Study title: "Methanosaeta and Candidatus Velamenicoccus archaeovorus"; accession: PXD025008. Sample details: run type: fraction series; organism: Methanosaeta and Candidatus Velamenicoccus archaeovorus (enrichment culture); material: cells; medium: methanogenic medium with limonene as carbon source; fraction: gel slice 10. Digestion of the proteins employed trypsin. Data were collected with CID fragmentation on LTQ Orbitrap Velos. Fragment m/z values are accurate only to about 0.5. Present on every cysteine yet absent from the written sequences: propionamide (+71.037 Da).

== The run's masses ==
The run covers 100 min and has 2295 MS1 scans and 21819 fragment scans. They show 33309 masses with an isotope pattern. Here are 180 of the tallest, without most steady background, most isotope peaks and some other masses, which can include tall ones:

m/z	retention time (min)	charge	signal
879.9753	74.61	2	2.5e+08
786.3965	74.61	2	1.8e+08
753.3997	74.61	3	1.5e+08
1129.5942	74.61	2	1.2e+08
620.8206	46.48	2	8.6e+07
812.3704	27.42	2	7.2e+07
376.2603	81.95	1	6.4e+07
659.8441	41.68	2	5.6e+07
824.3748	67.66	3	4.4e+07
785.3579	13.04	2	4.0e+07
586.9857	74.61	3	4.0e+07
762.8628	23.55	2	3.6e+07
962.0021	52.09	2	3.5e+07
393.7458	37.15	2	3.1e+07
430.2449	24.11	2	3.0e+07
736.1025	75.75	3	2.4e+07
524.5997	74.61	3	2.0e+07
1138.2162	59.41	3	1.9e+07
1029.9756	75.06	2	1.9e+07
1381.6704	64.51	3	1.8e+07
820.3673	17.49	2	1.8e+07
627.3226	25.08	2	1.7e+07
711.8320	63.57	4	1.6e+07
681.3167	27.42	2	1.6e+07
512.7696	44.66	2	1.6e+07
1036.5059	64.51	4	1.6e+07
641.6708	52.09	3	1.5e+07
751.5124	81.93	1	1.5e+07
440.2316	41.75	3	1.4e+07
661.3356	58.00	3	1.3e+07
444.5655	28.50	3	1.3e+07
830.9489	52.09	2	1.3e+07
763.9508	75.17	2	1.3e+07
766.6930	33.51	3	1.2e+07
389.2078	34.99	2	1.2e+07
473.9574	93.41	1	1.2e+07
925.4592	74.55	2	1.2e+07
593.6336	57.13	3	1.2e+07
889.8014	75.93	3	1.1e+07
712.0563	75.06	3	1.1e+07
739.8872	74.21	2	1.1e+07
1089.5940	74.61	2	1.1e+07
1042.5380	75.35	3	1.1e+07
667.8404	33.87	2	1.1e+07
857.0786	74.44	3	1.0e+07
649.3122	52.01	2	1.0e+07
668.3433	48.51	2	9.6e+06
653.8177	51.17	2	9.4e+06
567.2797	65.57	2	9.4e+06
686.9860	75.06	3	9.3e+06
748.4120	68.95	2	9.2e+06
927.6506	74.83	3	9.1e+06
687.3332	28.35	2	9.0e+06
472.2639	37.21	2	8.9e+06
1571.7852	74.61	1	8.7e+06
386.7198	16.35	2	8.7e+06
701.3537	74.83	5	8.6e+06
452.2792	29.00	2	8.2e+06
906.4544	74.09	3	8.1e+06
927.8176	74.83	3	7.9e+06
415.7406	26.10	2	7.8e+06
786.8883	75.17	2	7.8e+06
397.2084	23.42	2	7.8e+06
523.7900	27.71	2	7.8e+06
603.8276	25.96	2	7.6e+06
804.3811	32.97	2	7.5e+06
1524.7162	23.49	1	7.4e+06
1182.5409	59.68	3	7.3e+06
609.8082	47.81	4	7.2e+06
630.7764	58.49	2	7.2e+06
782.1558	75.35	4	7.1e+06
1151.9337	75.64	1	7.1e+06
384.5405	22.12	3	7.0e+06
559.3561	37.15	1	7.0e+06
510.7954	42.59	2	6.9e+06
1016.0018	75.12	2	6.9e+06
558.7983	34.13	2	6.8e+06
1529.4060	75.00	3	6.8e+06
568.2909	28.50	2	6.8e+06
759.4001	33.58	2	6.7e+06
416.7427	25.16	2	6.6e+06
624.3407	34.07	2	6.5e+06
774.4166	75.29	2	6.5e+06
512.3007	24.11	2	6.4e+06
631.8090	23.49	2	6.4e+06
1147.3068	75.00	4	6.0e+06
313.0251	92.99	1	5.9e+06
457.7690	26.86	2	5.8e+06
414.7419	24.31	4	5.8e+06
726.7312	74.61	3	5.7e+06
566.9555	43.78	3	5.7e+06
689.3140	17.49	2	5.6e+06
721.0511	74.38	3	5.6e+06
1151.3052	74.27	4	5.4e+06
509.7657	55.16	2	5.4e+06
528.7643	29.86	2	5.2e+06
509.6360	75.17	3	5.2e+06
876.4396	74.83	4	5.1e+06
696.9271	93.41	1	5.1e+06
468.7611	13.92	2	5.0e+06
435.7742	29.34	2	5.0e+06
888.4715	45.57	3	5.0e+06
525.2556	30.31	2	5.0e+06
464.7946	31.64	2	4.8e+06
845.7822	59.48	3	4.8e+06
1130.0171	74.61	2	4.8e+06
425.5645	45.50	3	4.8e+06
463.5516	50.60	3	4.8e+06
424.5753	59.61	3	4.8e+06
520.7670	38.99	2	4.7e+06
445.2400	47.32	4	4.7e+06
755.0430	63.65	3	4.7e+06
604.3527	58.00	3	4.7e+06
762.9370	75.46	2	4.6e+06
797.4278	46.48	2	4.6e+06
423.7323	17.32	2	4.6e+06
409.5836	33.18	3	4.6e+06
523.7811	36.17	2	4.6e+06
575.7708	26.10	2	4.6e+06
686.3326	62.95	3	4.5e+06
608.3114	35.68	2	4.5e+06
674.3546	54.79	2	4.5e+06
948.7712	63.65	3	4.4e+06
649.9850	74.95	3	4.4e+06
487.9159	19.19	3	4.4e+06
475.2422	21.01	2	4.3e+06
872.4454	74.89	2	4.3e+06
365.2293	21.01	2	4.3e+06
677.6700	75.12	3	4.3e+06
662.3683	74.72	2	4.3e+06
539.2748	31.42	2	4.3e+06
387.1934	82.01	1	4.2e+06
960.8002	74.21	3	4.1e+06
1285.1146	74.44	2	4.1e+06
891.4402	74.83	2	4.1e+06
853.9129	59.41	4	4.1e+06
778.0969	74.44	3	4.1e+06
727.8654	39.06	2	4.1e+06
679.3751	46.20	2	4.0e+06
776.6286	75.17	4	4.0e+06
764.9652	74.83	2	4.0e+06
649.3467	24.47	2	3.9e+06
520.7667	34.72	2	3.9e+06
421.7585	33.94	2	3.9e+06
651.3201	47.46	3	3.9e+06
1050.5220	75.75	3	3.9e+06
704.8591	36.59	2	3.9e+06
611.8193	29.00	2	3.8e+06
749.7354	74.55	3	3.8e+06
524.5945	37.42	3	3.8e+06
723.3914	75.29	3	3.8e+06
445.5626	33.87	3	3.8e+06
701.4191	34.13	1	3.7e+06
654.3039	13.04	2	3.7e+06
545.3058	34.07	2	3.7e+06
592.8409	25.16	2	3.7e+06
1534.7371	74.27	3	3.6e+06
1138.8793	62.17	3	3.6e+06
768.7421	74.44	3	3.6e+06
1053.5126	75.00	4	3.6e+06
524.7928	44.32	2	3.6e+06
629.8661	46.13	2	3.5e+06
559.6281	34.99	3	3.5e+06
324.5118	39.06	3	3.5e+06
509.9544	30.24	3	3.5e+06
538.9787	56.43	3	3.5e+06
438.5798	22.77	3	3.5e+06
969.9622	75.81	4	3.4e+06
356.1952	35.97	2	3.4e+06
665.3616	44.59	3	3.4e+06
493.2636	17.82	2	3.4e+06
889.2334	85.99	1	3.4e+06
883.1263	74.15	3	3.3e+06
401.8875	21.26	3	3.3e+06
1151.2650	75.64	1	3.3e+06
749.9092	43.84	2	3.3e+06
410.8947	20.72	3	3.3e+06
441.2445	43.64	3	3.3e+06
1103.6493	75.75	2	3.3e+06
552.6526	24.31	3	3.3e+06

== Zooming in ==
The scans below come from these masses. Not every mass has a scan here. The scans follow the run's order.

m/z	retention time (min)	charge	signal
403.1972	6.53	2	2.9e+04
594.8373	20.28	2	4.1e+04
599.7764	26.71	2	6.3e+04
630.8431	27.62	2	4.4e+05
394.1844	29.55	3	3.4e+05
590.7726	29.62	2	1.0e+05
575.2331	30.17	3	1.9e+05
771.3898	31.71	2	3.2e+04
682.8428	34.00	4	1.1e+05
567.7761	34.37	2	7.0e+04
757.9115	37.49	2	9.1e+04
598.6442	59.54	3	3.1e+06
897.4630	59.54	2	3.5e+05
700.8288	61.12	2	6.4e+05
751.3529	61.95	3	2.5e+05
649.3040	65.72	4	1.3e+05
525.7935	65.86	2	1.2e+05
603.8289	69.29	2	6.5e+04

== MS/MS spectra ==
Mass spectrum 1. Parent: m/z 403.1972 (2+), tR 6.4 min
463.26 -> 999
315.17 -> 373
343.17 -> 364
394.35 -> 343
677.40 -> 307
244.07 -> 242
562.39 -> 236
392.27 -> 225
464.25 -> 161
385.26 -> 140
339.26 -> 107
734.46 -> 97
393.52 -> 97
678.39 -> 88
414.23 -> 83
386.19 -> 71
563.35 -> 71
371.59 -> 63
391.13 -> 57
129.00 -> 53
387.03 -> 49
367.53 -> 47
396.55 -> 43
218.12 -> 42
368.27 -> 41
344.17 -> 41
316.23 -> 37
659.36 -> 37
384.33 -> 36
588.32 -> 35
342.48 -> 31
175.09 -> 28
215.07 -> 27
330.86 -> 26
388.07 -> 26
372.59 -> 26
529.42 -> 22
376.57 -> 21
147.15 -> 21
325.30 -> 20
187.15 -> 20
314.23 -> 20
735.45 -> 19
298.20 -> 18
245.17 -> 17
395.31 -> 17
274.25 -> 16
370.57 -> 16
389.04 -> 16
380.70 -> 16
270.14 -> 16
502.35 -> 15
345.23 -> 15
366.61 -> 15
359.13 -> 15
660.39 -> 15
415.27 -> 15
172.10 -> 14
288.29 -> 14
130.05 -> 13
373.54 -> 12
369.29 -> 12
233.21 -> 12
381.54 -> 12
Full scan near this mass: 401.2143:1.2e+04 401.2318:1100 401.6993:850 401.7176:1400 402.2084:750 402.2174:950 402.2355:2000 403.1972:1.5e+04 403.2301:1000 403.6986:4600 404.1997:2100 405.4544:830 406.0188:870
Interpreted peaks: 147.15 -> y1 +K, 218.12 -> y2 +A, 392.27 -> y3 +C, 463.26 -> y4 +A, 562.39 -> y5 +V, 677.40 -> y6 +D, 339.26 -> y6^2, 734.46 -> y7 +G, 129.00 -> b2 +AG, 244.07 -> b3 +D, 343.17 -> b4 +V, 414.23 -> b5 +A, 588.32 -> b6 +C, 325.30 -> b4-H2O, 315.17 -> a4, 394.35 -> precursor-H2O^2, 415.27 -> b5 iso1, 464.25 -> y4 iso1, 563.35 -> y5 iso1, 678.39 -> y6 iso1, 735.45 -> y7 iso1
Peptide matches:
- AGDVACAK (secure)

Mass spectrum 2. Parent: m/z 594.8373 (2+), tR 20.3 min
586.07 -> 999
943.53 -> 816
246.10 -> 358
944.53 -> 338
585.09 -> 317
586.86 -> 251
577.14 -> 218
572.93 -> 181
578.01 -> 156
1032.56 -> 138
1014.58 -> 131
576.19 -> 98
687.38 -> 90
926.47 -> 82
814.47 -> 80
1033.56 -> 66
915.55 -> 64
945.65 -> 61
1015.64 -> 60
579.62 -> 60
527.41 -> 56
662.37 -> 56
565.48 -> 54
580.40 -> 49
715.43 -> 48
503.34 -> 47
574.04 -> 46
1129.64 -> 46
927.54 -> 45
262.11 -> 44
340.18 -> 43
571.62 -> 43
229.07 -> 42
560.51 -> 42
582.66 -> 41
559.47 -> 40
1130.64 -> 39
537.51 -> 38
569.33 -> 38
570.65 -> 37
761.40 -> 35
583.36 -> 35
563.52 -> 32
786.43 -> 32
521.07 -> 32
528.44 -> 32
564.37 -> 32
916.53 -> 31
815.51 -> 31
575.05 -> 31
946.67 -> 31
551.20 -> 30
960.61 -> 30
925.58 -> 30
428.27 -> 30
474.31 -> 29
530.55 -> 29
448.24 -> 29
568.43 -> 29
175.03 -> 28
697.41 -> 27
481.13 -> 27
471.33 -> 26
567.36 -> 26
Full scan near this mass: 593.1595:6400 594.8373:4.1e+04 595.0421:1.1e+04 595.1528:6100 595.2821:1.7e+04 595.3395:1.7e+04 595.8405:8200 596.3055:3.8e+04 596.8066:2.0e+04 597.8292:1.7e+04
Interpreted peaks: 175.03 -> y1 +R, 246.10 -> y2 +A, 474.31 -> y4 +VE, 662.37 -> y6 +ST, 761.40 -> y7 +V, 1032.56 -> y10 +SAL, 428.27 -> b4, 527.41 -> b5 +V, 715.43 -> b7 +ST, 814.47 -> b8 +V, 943.53 -> b9 +E, 1014.58 -> b10 +A, 697.41 -> b7-H2O, 925.58 -> b9-H2O, 926.47 -> b9-NH3, 687.38 -> a7, 915.55 -> a9, 586.07 -> precursor-H2O^2, 815.51 -> b8 iso1, 944.53 -> b9 iso1, 1033.56 -> y10 iso1
Peptide matches:
- RSALVSTVEAR (secure)

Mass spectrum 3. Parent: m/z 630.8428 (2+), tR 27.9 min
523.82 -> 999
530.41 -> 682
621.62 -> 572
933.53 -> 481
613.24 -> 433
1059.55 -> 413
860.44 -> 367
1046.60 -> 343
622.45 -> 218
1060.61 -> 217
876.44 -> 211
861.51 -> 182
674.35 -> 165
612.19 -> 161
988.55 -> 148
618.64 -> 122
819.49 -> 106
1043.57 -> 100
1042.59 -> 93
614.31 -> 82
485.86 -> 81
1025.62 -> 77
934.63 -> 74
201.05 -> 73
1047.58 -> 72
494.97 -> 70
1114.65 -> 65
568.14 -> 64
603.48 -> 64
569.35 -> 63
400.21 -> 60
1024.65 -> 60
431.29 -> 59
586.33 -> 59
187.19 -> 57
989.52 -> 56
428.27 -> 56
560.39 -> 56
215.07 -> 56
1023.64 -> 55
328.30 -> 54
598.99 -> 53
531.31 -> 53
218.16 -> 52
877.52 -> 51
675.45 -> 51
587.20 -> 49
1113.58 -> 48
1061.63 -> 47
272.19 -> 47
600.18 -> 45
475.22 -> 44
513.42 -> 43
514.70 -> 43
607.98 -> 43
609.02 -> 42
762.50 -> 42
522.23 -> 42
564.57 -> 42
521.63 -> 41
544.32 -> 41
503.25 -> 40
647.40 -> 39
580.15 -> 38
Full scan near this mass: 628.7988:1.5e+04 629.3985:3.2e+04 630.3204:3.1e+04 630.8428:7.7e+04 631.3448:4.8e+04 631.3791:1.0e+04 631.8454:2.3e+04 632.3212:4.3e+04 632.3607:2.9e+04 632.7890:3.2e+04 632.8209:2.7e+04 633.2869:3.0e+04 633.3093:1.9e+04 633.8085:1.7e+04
Interpreted peaks: 218.16 -> y2 +AK, 475.22 -> y5 +SAV, 647.40 -> y7 +TA, 762.50 -> y8 +D, 819.49 -> y9 +G, 876.44 -> y10 +G, 933.53 -> y11 +G, 1046.60 -> y12 +I, 523.82 -> y12^2, 215.07 -> b2 +TI, 328.30 -> b3 +I, 1043.57 -> b12, 1114.65 -> b13 +A, 1025.62 -> b12-H2O, 187.19 -> a2, 586.33 -> a7, 621.62 -> precursor-H2O^2, 877.52 -> y10 iso1, 934.63 -> y11 iso1, 1047.58 -> y12 iso1
Peptide matches:
- TIIGGGDTASAVAK (secure)

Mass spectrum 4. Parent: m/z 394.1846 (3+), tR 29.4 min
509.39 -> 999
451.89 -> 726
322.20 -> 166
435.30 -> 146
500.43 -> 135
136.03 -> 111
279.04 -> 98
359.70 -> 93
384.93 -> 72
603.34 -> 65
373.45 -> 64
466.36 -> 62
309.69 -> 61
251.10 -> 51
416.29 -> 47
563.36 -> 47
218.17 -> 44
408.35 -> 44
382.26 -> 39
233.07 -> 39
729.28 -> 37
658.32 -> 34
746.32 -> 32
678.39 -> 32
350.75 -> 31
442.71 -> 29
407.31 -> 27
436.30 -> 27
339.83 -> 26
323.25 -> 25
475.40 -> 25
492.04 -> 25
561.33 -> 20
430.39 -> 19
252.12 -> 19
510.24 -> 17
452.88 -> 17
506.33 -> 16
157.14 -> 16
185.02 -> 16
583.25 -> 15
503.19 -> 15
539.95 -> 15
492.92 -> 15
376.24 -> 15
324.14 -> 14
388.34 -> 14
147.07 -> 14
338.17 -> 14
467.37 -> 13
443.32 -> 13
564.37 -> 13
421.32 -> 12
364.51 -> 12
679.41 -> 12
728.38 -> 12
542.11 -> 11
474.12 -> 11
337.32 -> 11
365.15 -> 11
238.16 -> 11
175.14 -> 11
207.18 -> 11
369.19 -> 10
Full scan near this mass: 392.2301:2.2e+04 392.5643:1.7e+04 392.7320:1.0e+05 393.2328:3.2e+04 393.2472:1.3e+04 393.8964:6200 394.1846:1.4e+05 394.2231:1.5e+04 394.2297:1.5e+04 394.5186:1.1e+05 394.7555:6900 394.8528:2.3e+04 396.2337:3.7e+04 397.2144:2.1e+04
Interpreted peaks: 322.20 -> y2 +FR, 435.30 -> y3 +L, 218.17 -> y3^2, 563.36 -> y5 +GA, 678.39 -> y6 +D, 408.35 -> y7^2 +H, 451.89 -> y8^2 +S, 509.39 -> y9^2 +D, 279.04 -> b2 +YD, 309.69 -> b5^2 +SHD, 746.32 -> b7 +GA, 500.43 -> y9-H2O^2, 251.10 -> a2, 136.03 -> imm(Y), 436.30 -> y3 iso1, 564.37 -> y5 iso1, 679.41 -> y6 iso1
Peptide matches:
- YDSHDGALFR (secure)

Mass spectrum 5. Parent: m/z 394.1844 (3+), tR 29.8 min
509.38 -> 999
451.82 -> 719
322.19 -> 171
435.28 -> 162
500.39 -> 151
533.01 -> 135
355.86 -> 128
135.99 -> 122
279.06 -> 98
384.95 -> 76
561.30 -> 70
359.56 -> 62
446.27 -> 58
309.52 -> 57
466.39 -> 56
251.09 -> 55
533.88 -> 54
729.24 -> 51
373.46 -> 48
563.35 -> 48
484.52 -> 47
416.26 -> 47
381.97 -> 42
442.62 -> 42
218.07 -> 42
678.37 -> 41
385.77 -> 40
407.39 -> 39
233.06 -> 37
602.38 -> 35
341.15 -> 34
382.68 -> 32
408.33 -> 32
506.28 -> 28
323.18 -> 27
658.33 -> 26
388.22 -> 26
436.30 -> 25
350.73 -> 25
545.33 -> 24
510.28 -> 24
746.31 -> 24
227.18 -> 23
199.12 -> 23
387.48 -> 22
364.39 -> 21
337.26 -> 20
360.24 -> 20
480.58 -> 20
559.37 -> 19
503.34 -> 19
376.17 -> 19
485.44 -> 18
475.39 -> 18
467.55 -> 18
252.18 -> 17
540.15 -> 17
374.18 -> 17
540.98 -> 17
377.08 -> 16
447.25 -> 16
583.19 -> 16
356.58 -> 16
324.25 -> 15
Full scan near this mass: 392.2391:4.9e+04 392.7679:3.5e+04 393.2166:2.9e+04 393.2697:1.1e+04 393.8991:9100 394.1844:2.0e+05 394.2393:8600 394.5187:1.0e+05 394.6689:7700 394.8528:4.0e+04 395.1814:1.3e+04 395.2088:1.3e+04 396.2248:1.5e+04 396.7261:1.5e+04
The same precursor as scan 4 and at about the same time. Recurring here: scan 4's b2, b7, y2, y3, y5, y6, y8^2 and y9^2.
Interpreted peaks: 322.19 -> y2 +FR, 435.28 -> y3 +L, 506.28 -> y4 +A, 563.35 -> y5 +G, 678.37 -> y6 +D, 451.82 -> y8^2 +SH, 509.38 -> y9^2 +D, 279.06 -> b2 +YD, 746.31 -> b7, 500.39 -> y9-H2O^2, 251.09 -> a2, 135.99 -> imm(Y), 436.30 -> y3 iso1
Peptide matches:
- YDSHDGALFR (secure)

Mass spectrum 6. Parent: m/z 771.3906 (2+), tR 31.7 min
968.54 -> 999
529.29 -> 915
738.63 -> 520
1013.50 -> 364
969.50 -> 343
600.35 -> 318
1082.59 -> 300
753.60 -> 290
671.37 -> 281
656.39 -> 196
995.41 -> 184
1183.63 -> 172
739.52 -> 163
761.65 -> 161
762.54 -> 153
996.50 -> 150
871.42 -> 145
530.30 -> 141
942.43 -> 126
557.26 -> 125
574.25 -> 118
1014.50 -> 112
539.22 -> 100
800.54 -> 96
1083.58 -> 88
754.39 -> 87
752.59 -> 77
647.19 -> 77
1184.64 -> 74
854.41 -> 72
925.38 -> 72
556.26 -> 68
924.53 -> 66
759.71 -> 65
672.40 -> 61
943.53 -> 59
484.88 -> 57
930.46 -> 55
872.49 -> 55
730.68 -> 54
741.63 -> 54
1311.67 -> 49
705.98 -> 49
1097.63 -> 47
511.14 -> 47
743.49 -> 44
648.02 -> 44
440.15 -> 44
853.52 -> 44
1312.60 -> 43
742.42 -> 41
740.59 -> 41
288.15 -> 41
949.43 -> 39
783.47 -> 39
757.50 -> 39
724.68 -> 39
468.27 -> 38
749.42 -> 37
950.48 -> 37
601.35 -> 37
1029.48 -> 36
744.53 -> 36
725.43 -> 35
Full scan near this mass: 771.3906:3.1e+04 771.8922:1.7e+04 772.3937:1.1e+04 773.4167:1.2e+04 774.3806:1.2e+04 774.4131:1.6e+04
Interpreted peaks: 529.29 -> y5, 600.35 -> y6 +A, 800.54 -> y8 +EA, 968.54 -> y10 +PA, 484.88 -> y10^2, 1082.59 -> y11 +N, 1183.63 -> y12 +T, 1311.67 -> y14 +GA, 656.39 -> y14^2, 705.98 -> y15^2 +V, 574.25 -> b6, 742.42 -> b8 +PA, 942.43 -> b10 +EA, 1013.50 -> b11 +A, 783.47 -> y8-NH3, 556.26 -> b6-H2O, 557.26 -> b6-NH3, 725.43 -> b8-NH3, 924.53 -> b10-H2O, 925.38 -> b10-NH3, 995.41 -> b11-H2O, 671.37 -> b7 or y7, 871.42 -> b9 or y9, 530.30 -> y5 iso1, 601.35 -> y6 iso1, 943.53 -> b10 iso1, 969.50 -> y10 iso1, 1014.50 -> b11 iso1, 1083.58 -> y11 iso1, 1184.64 -> y12 iso1, 1312.60 -> y14 iso1
Peptide matches:
- MVGATNPAEAAPGSIR (secure)

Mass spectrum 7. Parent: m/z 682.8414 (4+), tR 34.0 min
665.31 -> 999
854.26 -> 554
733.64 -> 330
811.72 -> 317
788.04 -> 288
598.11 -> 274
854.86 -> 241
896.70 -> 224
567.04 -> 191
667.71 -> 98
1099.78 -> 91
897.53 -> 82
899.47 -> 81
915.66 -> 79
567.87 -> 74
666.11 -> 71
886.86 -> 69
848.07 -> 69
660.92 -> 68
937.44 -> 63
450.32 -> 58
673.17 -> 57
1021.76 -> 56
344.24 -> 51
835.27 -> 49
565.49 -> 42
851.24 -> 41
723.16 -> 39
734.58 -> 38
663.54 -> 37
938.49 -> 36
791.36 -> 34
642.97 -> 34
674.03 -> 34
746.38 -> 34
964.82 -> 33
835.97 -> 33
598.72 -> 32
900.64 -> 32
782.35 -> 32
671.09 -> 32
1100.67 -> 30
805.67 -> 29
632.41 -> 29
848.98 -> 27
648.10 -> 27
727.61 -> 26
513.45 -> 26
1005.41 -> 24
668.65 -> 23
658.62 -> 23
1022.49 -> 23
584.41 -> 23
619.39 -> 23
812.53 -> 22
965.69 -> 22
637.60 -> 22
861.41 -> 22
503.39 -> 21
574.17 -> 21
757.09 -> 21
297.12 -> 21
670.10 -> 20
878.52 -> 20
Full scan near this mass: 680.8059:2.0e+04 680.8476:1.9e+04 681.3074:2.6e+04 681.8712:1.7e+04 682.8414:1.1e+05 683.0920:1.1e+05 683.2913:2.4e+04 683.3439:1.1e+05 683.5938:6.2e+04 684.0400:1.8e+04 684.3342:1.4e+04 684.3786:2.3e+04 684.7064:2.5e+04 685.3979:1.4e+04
Interpreted peaks: 513.45 -> y4, 899.47 -> y7 +PDC, 896.70 -> y15^2, 598.11 -> y15^3, 667.71 -> y17^3 +AH, 733.64 -> y19^3 +PT, 788.04 -> y20^3 +Y, 811.72 -> y21^3 +A, 854.26 -> y23^3 +GA, 297.12 -> b4, 937.44 -> b10, 1099.78 -> y19^2 or b21-H2O^2, 900.64 -> y7 iso1, 938.49 -> b10 iso1
Peptide matches:
- APGAAYPTAHPPLAEQQEPDCPIRK (secure)

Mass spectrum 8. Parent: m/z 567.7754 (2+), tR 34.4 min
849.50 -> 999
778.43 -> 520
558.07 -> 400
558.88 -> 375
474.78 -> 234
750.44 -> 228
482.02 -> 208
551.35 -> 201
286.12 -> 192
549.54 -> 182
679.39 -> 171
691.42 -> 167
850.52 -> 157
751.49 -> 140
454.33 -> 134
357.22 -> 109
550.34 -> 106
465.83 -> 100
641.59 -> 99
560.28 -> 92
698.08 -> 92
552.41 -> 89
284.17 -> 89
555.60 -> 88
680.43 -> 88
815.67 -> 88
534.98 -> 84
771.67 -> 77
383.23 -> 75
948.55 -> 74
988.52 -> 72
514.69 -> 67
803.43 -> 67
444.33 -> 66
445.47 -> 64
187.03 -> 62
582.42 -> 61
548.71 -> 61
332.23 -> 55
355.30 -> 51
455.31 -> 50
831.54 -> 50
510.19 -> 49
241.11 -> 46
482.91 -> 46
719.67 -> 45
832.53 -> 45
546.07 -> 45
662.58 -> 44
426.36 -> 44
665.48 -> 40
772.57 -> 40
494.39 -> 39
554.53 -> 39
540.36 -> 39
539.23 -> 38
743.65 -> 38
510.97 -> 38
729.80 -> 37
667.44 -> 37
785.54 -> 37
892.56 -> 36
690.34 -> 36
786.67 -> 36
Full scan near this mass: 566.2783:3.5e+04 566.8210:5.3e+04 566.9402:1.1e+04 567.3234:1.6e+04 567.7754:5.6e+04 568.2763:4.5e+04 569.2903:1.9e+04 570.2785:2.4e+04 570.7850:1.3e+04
Interpreted peaks: 332.23 -> y3 +GQK, 560.28 -> y5 +DL, 691.42 -> y6 +M, 778.43 -> y7 +S, 849.50 -> y8 +A, 948.55 -> y9 +V, 474.78 -> y9^2, 187.03 -> b2 +DA, 286.12 -> b3 +V, 357.22 -> b4 +A, 444.33 -> b5 +S, 690.34 -> b7 +MD, 803.43 -> b8 +L, 988.52 -> b10 +GQ, 831.54 -> y8-H2O, 465.83 -> y9-H2O^2, 850.52 -> y8 iso1
Peptide matches:
- DAVASMDLGQK (secure)

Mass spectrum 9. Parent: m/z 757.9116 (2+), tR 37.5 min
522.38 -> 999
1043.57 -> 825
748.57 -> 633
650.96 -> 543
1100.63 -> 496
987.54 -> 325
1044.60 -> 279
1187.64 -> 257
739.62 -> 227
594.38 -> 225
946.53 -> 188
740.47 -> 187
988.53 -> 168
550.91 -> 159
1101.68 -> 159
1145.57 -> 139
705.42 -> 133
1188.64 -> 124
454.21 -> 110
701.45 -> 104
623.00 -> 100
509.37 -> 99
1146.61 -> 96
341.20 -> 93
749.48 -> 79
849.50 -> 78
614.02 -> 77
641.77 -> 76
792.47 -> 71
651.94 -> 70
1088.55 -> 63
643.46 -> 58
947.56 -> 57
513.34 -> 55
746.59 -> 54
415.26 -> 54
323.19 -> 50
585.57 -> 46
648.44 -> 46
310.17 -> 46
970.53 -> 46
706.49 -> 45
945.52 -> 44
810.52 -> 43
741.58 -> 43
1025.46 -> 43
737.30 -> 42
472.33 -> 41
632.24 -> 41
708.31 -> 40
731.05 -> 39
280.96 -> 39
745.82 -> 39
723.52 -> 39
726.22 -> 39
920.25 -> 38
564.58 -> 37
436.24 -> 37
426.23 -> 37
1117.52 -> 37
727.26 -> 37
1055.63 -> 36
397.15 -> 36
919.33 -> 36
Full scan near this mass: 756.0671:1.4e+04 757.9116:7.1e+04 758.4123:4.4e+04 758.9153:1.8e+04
Interpreted peaks: 705.42 -> y7, 946.53 -> y10 +PGS, 1043.57 -> y11 +P, 522.38 -> y11^2, 1100.63 -> y12 +G, 550.91 -> y12^2, 1187.64 -> y13 +S, 594.38 -> y13^2, 650.96 -> y14^2 +I, 701.45 -> y15^2 +T, 415.26 -> b4, 472.33 -> b5 +G, 723.52 -> b8 +PPG, 810.52 -> b9 +S, 341.20 -> y3-H2O, 310.17 -> b3-H2O, 454.21 -> b5-H2O, 748.57 -> precursor-H2O^2, 706.49 -> y7 iso1, 947.56 -> y10 iso1, 1044.60 -> y11 iso1, 1101.68 -> y12 iso1, 1188.64 -> y13 iso1
Peptide matches:
- ITISGPPGSGTTSLAR (secure)

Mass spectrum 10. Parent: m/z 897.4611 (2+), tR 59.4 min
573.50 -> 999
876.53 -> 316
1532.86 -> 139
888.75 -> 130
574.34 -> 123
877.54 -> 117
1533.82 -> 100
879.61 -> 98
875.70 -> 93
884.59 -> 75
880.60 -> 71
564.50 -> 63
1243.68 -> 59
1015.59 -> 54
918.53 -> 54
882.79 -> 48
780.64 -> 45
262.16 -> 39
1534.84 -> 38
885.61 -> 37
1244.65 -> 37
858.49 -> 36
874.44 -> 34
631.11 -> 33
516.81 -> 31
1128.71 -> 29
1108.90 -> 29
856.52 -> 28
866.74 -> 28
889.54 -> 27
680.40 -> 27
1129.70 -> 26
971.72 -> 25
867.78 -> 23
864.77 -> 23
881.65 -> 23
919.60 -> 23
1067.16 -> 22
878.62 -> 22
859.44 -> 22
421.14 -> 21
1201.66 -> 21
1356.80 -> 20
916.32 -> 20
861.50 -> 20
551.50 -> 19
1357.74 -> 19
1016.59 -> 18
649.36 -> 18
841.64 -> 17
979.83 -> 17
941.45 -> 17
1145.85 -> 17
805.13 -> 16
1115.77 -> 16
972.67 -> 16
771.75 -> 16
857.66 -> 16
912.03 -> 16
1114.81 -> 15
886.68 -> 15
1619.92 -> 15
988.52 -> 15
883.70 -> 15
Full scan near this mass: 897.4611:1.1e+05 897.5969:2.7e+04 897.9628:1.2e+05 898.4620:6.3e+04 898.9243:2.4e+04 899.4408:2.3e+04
Interpreted peaks: 262.16 -> y2 +SR, 680.40 -> y6, 876.53 -> y8 +PV, 516.81 -> y9^2 +R, 573.50 -> y10^2 +I, 631.11 -> y11^2 +D, 780.64 -> y13^2 +WI, 421.14 -> b3 +SFW, 649.36 -> b5 +ID, 918.53 -> b7 +IR, 1201.66 -> b10 +PVS, 1532.86 -> b13 +TTE, 1619.92 -> b14 +S, 858.49 -> y8-H2O, 1128.71 -> y10-NH3, 564.50 -> y10-H2O^2, 1243.68 -> y11-NH3, 1356.80 -> y12-NH3, 888.75 -> precursor-H2O^2, 877.54 -> y8 iso1, 919.60 -> b7 iso1, 1129.70 -> y10-NH3 iso1, 1244.65 -> y11-NH3 iso1, 1357.74 -> y12-NH3 iso1, 1533.82 -> b13 iso1
Peptide matches:
- SFWIDIRPVSTTESR (secure)

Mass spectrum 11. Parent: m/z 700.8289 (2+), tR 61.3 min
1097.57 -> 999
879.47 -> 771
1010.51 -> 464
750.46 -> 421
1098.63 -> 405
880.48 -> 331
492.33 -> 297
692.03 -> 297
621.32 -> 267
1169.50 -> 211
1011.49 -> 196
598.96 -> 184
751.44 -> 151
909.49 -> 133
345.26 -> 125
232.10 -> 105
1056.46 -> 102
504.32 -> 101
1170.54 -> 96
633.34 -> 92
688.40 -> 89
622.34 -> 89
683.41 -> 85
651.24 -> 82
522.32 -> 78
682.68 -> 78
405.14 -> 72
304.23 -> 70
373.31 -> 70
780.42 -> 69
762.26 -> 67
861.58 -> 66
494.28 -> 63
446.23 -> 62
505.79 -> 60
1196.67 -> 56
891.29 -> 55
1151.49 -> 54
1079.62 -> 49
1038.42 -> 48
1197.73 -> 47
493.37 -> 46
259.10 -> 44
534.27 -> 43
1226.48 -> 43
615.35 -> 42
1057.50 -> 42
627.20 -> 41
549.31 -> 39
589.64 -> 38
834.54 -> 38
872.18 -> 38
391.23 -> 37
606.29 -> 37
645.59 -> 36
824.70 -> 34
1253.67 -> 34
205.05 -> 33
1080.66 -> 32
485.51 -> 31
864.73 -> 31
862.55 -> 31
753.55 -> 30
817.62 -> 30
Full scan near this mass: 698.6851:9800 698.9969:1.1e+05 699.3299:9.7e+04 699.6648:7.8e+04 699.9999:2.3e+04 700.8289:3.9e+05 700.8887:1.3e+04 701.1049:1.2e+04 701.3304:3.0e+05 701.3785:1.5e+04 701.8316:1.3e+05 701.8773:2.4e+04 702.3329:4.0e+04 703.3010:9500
Interpreted peaks: 232.10 -> y2 +GR, 345.26 -> y3 +L, 492.33 -> y4 +F, 621.32 -> y5 +E, 750.46 -> y6 +E, 879.47 -> y7 +E, 1010.51 -> y8 +M, 505.79 -> y8^2, 1097.57 -> y9 +S, 549.31 -> y9^2, 1196.67 -> y10 +V, 598.96 -> y10^2, 1253.67 -> y11 +G, 205.05 -> b2 +FG, 304.23 -> b3 +V, 391.23 -> b4 +S, 522.32 -> b5 +M, 651.24 -> b6 +E, 780.42 -> b7 +E, 909.49 -> b8 +E, 1056.46 -> b9 +F, 1169.50 -> b10 +L, 1226.48 -> b11 +G, 1079.62 -> y9-H2O, 373.31 -> b4-H2O, 504.32 -> b5-H2O, 633.34 -> b6-H2O, 762.26 -> b7-H2O, 1038.42 -> b9-H2O, 1151.49 -> b10-H2O, 494.28 -> a5, 692.03 -> precursor-H2O^2, 493.37 -> y4 iso1, 622.34 -> y5 iso1, 751.44 -> y6 iso1, 880.48 -> y7 iso1, 1011.49 -> y8 iso1, 1057.50 -> b9 iso1, 1080.66 -> y9-H2O iso1, 1098.63 -> y9 iso1, 1170.54 -> b10 iso1, 1197.73 -> y10 iso1
Peptide matches:
- FGVSMEEEFLGR (secure)

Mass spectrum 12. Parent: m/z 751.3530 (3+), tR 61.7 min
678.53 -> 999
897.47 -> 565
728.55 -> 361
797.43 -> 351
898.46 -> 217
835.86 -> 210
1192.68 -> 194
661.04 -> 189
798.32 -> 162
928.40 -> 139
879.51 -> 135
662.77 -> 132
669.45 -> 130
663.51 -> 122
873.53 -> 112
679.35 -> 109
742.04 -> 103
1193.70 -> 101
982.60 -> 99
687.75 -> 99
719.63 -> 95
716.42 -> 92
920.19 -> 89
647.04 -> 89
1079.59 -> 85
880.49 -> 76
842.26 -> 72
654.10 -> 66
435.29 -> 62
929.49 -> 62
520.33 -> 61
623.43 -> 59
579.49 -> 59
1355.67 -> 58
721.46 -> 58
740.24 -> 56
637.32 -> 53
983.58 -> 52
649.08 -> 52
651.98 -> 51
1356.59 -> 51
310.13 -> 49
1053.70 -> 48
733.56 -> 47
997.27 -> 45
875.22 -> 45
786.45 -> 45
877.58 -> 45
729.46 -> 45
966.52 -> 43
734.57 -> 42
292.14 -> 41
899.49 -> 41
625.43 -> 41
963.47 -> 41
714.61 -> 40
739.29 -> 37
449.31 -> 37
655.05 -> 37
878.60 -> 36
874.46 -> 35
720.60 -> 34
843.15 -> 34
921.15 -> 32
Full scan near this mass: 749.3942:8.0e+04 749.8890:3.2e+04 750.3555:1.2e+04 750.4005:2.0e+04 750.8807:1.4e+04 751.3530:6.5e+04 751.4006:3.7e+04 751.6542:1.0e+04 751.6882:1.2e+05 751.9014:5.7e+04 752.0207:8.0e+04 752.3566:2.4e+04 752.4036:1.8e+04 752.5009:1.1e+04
Interpreted peaks: 625.43 -> y5, 740.24 -> y6 +D, 797.43 -> y7 +G, 928.40 -> y8 +M, 1355.67 -> y12, 678.53 -> y12^2, 637.32 -> b6, 897.47 -> b8 +FI, 449.31 -> b8^2, 662.77 -> b12^2, 728.55 -> b13^2 +M, 1053.70 -> b19^2, 669.45 -> y12-H2O^2, 879.51 -> b8-H2O, 719.63 -> b13-H2O^2, 798.32 -> y7 iso1, 898.46 -> b8 iso1, 929.49 -> y8 iso1, 1356.59 -> y12 iso1
Peptide matches:
- GSIQNHFIPSGWMGDYSDLK (probable)

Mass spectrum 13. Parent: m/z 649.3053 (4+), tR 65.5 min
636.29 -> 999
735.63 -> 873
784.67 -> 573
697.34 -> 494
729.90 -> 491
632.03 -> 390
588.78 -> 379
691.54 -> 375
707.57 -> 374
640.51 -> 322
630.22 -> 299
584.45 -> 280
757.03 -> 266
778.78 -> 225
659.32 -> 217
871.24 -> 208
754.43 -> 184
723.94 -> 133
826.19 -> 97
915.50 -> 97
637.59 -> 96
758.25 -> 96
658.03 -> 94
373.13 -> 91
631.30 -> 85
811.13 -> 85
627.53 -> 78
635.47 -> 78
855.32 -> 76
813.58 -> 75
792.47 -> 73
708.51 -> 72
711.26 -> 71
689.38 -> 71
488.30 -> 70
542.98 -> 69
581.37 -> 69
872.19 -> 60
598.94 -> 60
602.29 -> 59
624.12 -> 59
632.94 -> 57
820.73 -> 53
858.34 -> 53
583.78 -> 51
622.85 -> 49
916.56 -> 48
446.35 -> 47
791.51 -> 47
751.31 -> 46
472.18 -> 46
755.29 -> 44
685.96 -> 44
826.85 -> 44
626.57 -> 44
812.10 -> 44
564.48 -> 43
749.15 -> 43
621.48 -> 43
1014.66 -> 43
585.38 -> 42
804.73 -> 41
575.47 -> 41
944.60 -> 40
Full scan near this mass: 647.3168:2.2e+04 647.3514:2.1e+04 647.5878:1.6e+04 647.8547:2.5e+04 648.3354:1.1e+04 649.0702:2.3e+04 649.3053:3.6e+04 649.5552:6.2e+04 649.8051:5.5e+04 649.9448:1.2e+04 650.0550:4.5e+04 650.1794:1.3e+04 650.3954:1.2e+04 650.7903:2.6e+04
Interpreted peaks: 584.45 -> y10^2, 658.03 -> y11^2 +F, 707.57 -> y12^2 +V, 757.03 -> y13^2 +V, 813.58 -> y14^2 +L, 871.24 -> y15^2 +D, 944.60 -> y16^2 +F, 659.32 -> y17^3 +S, 697.34 -> y18^3 +N, 735.63 -> y19^3 +D, 784.67 -> y20^3 +F, 640.51 -> b11^2, 373.13 -> b3-H2O, 632.03 -> b11-H2O^2, 630.22 -> y16^3 or y5-H2O
Peptide matches:
- ENFDNSFDLVVFGHSHTPFQEK (probable)

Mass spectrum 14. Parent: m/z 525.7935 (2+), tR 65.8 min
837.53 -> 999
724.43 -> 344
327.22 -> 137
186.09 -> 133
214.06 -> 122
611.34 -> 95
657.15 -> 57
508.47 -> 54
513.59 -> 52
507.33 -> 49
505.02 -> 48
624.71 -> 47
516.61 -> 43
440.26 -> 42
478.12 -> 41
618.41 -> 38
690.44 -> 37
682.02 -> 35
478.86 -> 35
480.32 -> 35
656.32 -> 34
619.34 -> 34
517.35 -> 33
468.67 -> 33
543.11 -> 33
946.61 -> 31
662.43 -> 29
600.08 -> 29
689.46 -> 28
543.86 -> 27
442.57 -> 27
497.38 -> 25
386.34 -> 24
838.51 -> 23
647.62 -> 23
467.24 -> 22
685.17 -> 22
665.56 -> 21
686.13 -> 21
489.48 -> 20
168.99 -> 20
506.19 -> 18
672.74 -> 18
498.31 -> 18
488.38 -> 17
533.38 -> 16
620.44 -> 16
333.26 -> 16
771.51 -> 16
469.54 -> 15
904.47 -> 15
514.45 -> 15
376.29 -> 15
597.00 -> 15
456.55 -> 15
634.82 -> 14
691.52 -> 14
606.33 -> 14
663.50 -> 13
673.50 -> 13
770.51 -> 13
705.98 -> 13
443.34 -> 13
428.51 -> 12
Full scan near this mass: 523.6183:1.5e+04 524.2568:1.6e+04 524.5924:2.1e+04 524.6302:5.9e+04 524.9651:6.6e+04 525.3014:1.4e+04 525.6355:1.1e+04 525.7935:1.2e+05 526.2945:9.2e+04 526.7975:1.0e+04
Interpreted peaks: 333.26 -> y2 +WK, 480.32 -> y3 +F, 611.34 -> y4 +M, 724.43 -> y5 +I, 837.53 -> y6 +I, 214.06 -> b2 +NV, 327.22 -> b3 +I, 440.26 -> b4 +I, 186.09 -> a2, 690.44 -> a6, 838.51 -> y6 iso1
Peptide matches:
- NVIIMFWK (secure)

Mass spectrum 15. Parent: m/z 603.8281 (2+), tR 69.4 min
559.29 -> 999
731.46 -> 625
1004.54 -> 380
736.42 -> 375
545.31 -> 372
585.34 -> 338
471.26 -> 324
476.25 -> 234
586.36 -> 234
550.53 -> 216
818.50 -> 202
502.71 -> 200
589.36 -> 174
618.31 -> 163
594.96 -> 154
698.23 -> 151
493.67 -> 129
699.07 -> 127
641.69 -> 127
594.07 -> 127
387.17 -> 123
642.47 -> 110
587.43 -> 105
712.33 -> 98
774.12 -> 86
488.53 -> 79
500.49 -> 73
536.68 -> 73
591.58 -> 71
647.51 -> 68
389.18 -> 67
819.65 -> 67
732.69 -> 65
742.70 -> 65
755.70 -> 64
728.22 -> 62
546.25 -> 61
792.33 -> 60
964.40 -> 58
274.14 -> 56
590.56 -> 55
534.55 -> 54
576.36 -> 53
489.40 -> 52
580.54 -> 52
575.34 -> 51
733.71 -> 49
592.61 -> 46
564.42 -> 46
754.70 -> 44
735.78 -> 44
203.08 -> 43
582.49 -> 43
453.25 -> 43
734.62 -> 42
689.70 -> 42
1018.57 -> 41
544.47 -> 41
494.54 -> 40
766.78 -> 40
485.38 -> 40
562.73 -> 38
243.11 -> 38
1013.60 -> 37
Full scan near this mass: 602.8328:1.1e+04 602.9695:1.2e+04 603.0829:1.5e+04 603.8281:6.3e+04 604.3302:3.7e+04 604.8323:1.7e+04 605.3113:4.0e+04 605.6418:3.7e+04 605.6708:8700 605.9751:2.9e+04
Interpreted peaks: 203.08 -> y2 +LA, 389.18 -> y3 +W, 476.25 -> y4 +S, 589.36 -> y5 +L, 736.42 -> y6 +F, 243.11 -> b2 +NK, 471.26 -> b4 +EV, 618.31 -> b5 +F, 731.46 -> b6 +L, 818.50 -> b7 +S, 1004.54 -> b8 +W, 502.71 -> b8^2, 559.29 -> b9^2 +L, 453.25 -> b4-H2O, 594.96 -> precursor-H2O^2, 590.56 -> y5 iso1, 819.65 -> b7 iso1
Peptide matches:
- NKEVFLSWLA (secure)

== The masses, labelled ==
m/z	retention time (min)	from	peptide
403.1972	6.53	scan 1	AGDVACAK
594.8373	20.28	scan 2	RSALVSTVEAR
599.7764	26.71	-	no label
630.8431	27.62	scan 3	TIIGGGDTASAVAK
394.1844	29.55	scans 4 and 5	YDSHDGALFR
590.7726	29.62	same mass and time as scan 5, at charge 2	YDSHDGALFR
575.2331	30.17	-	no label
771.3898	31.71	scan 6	MVGATNPAEAAPGSIR
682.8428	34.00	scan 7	APGAAYPTAHPPLAEQQEPDCPIRK
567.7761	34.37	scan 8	DAVASMDLGQK
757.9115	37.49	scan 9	ITISGPPGSGTTSLAR
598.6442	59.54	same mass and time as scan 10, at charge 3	SFWIDIRPVSTTESR
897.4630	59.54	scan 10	SFWIDIRPVSTTESR
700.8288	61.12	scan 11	FGVSMEEEFLGR
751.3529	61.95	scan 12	GSIQNHFIPSGWMGDYSDLK
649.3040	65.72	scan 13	ENFDNSFDLVVFGHSHTPFQEK
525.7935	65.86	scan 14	NVIIMFWK
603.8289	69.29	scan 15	NKEVFLSWLA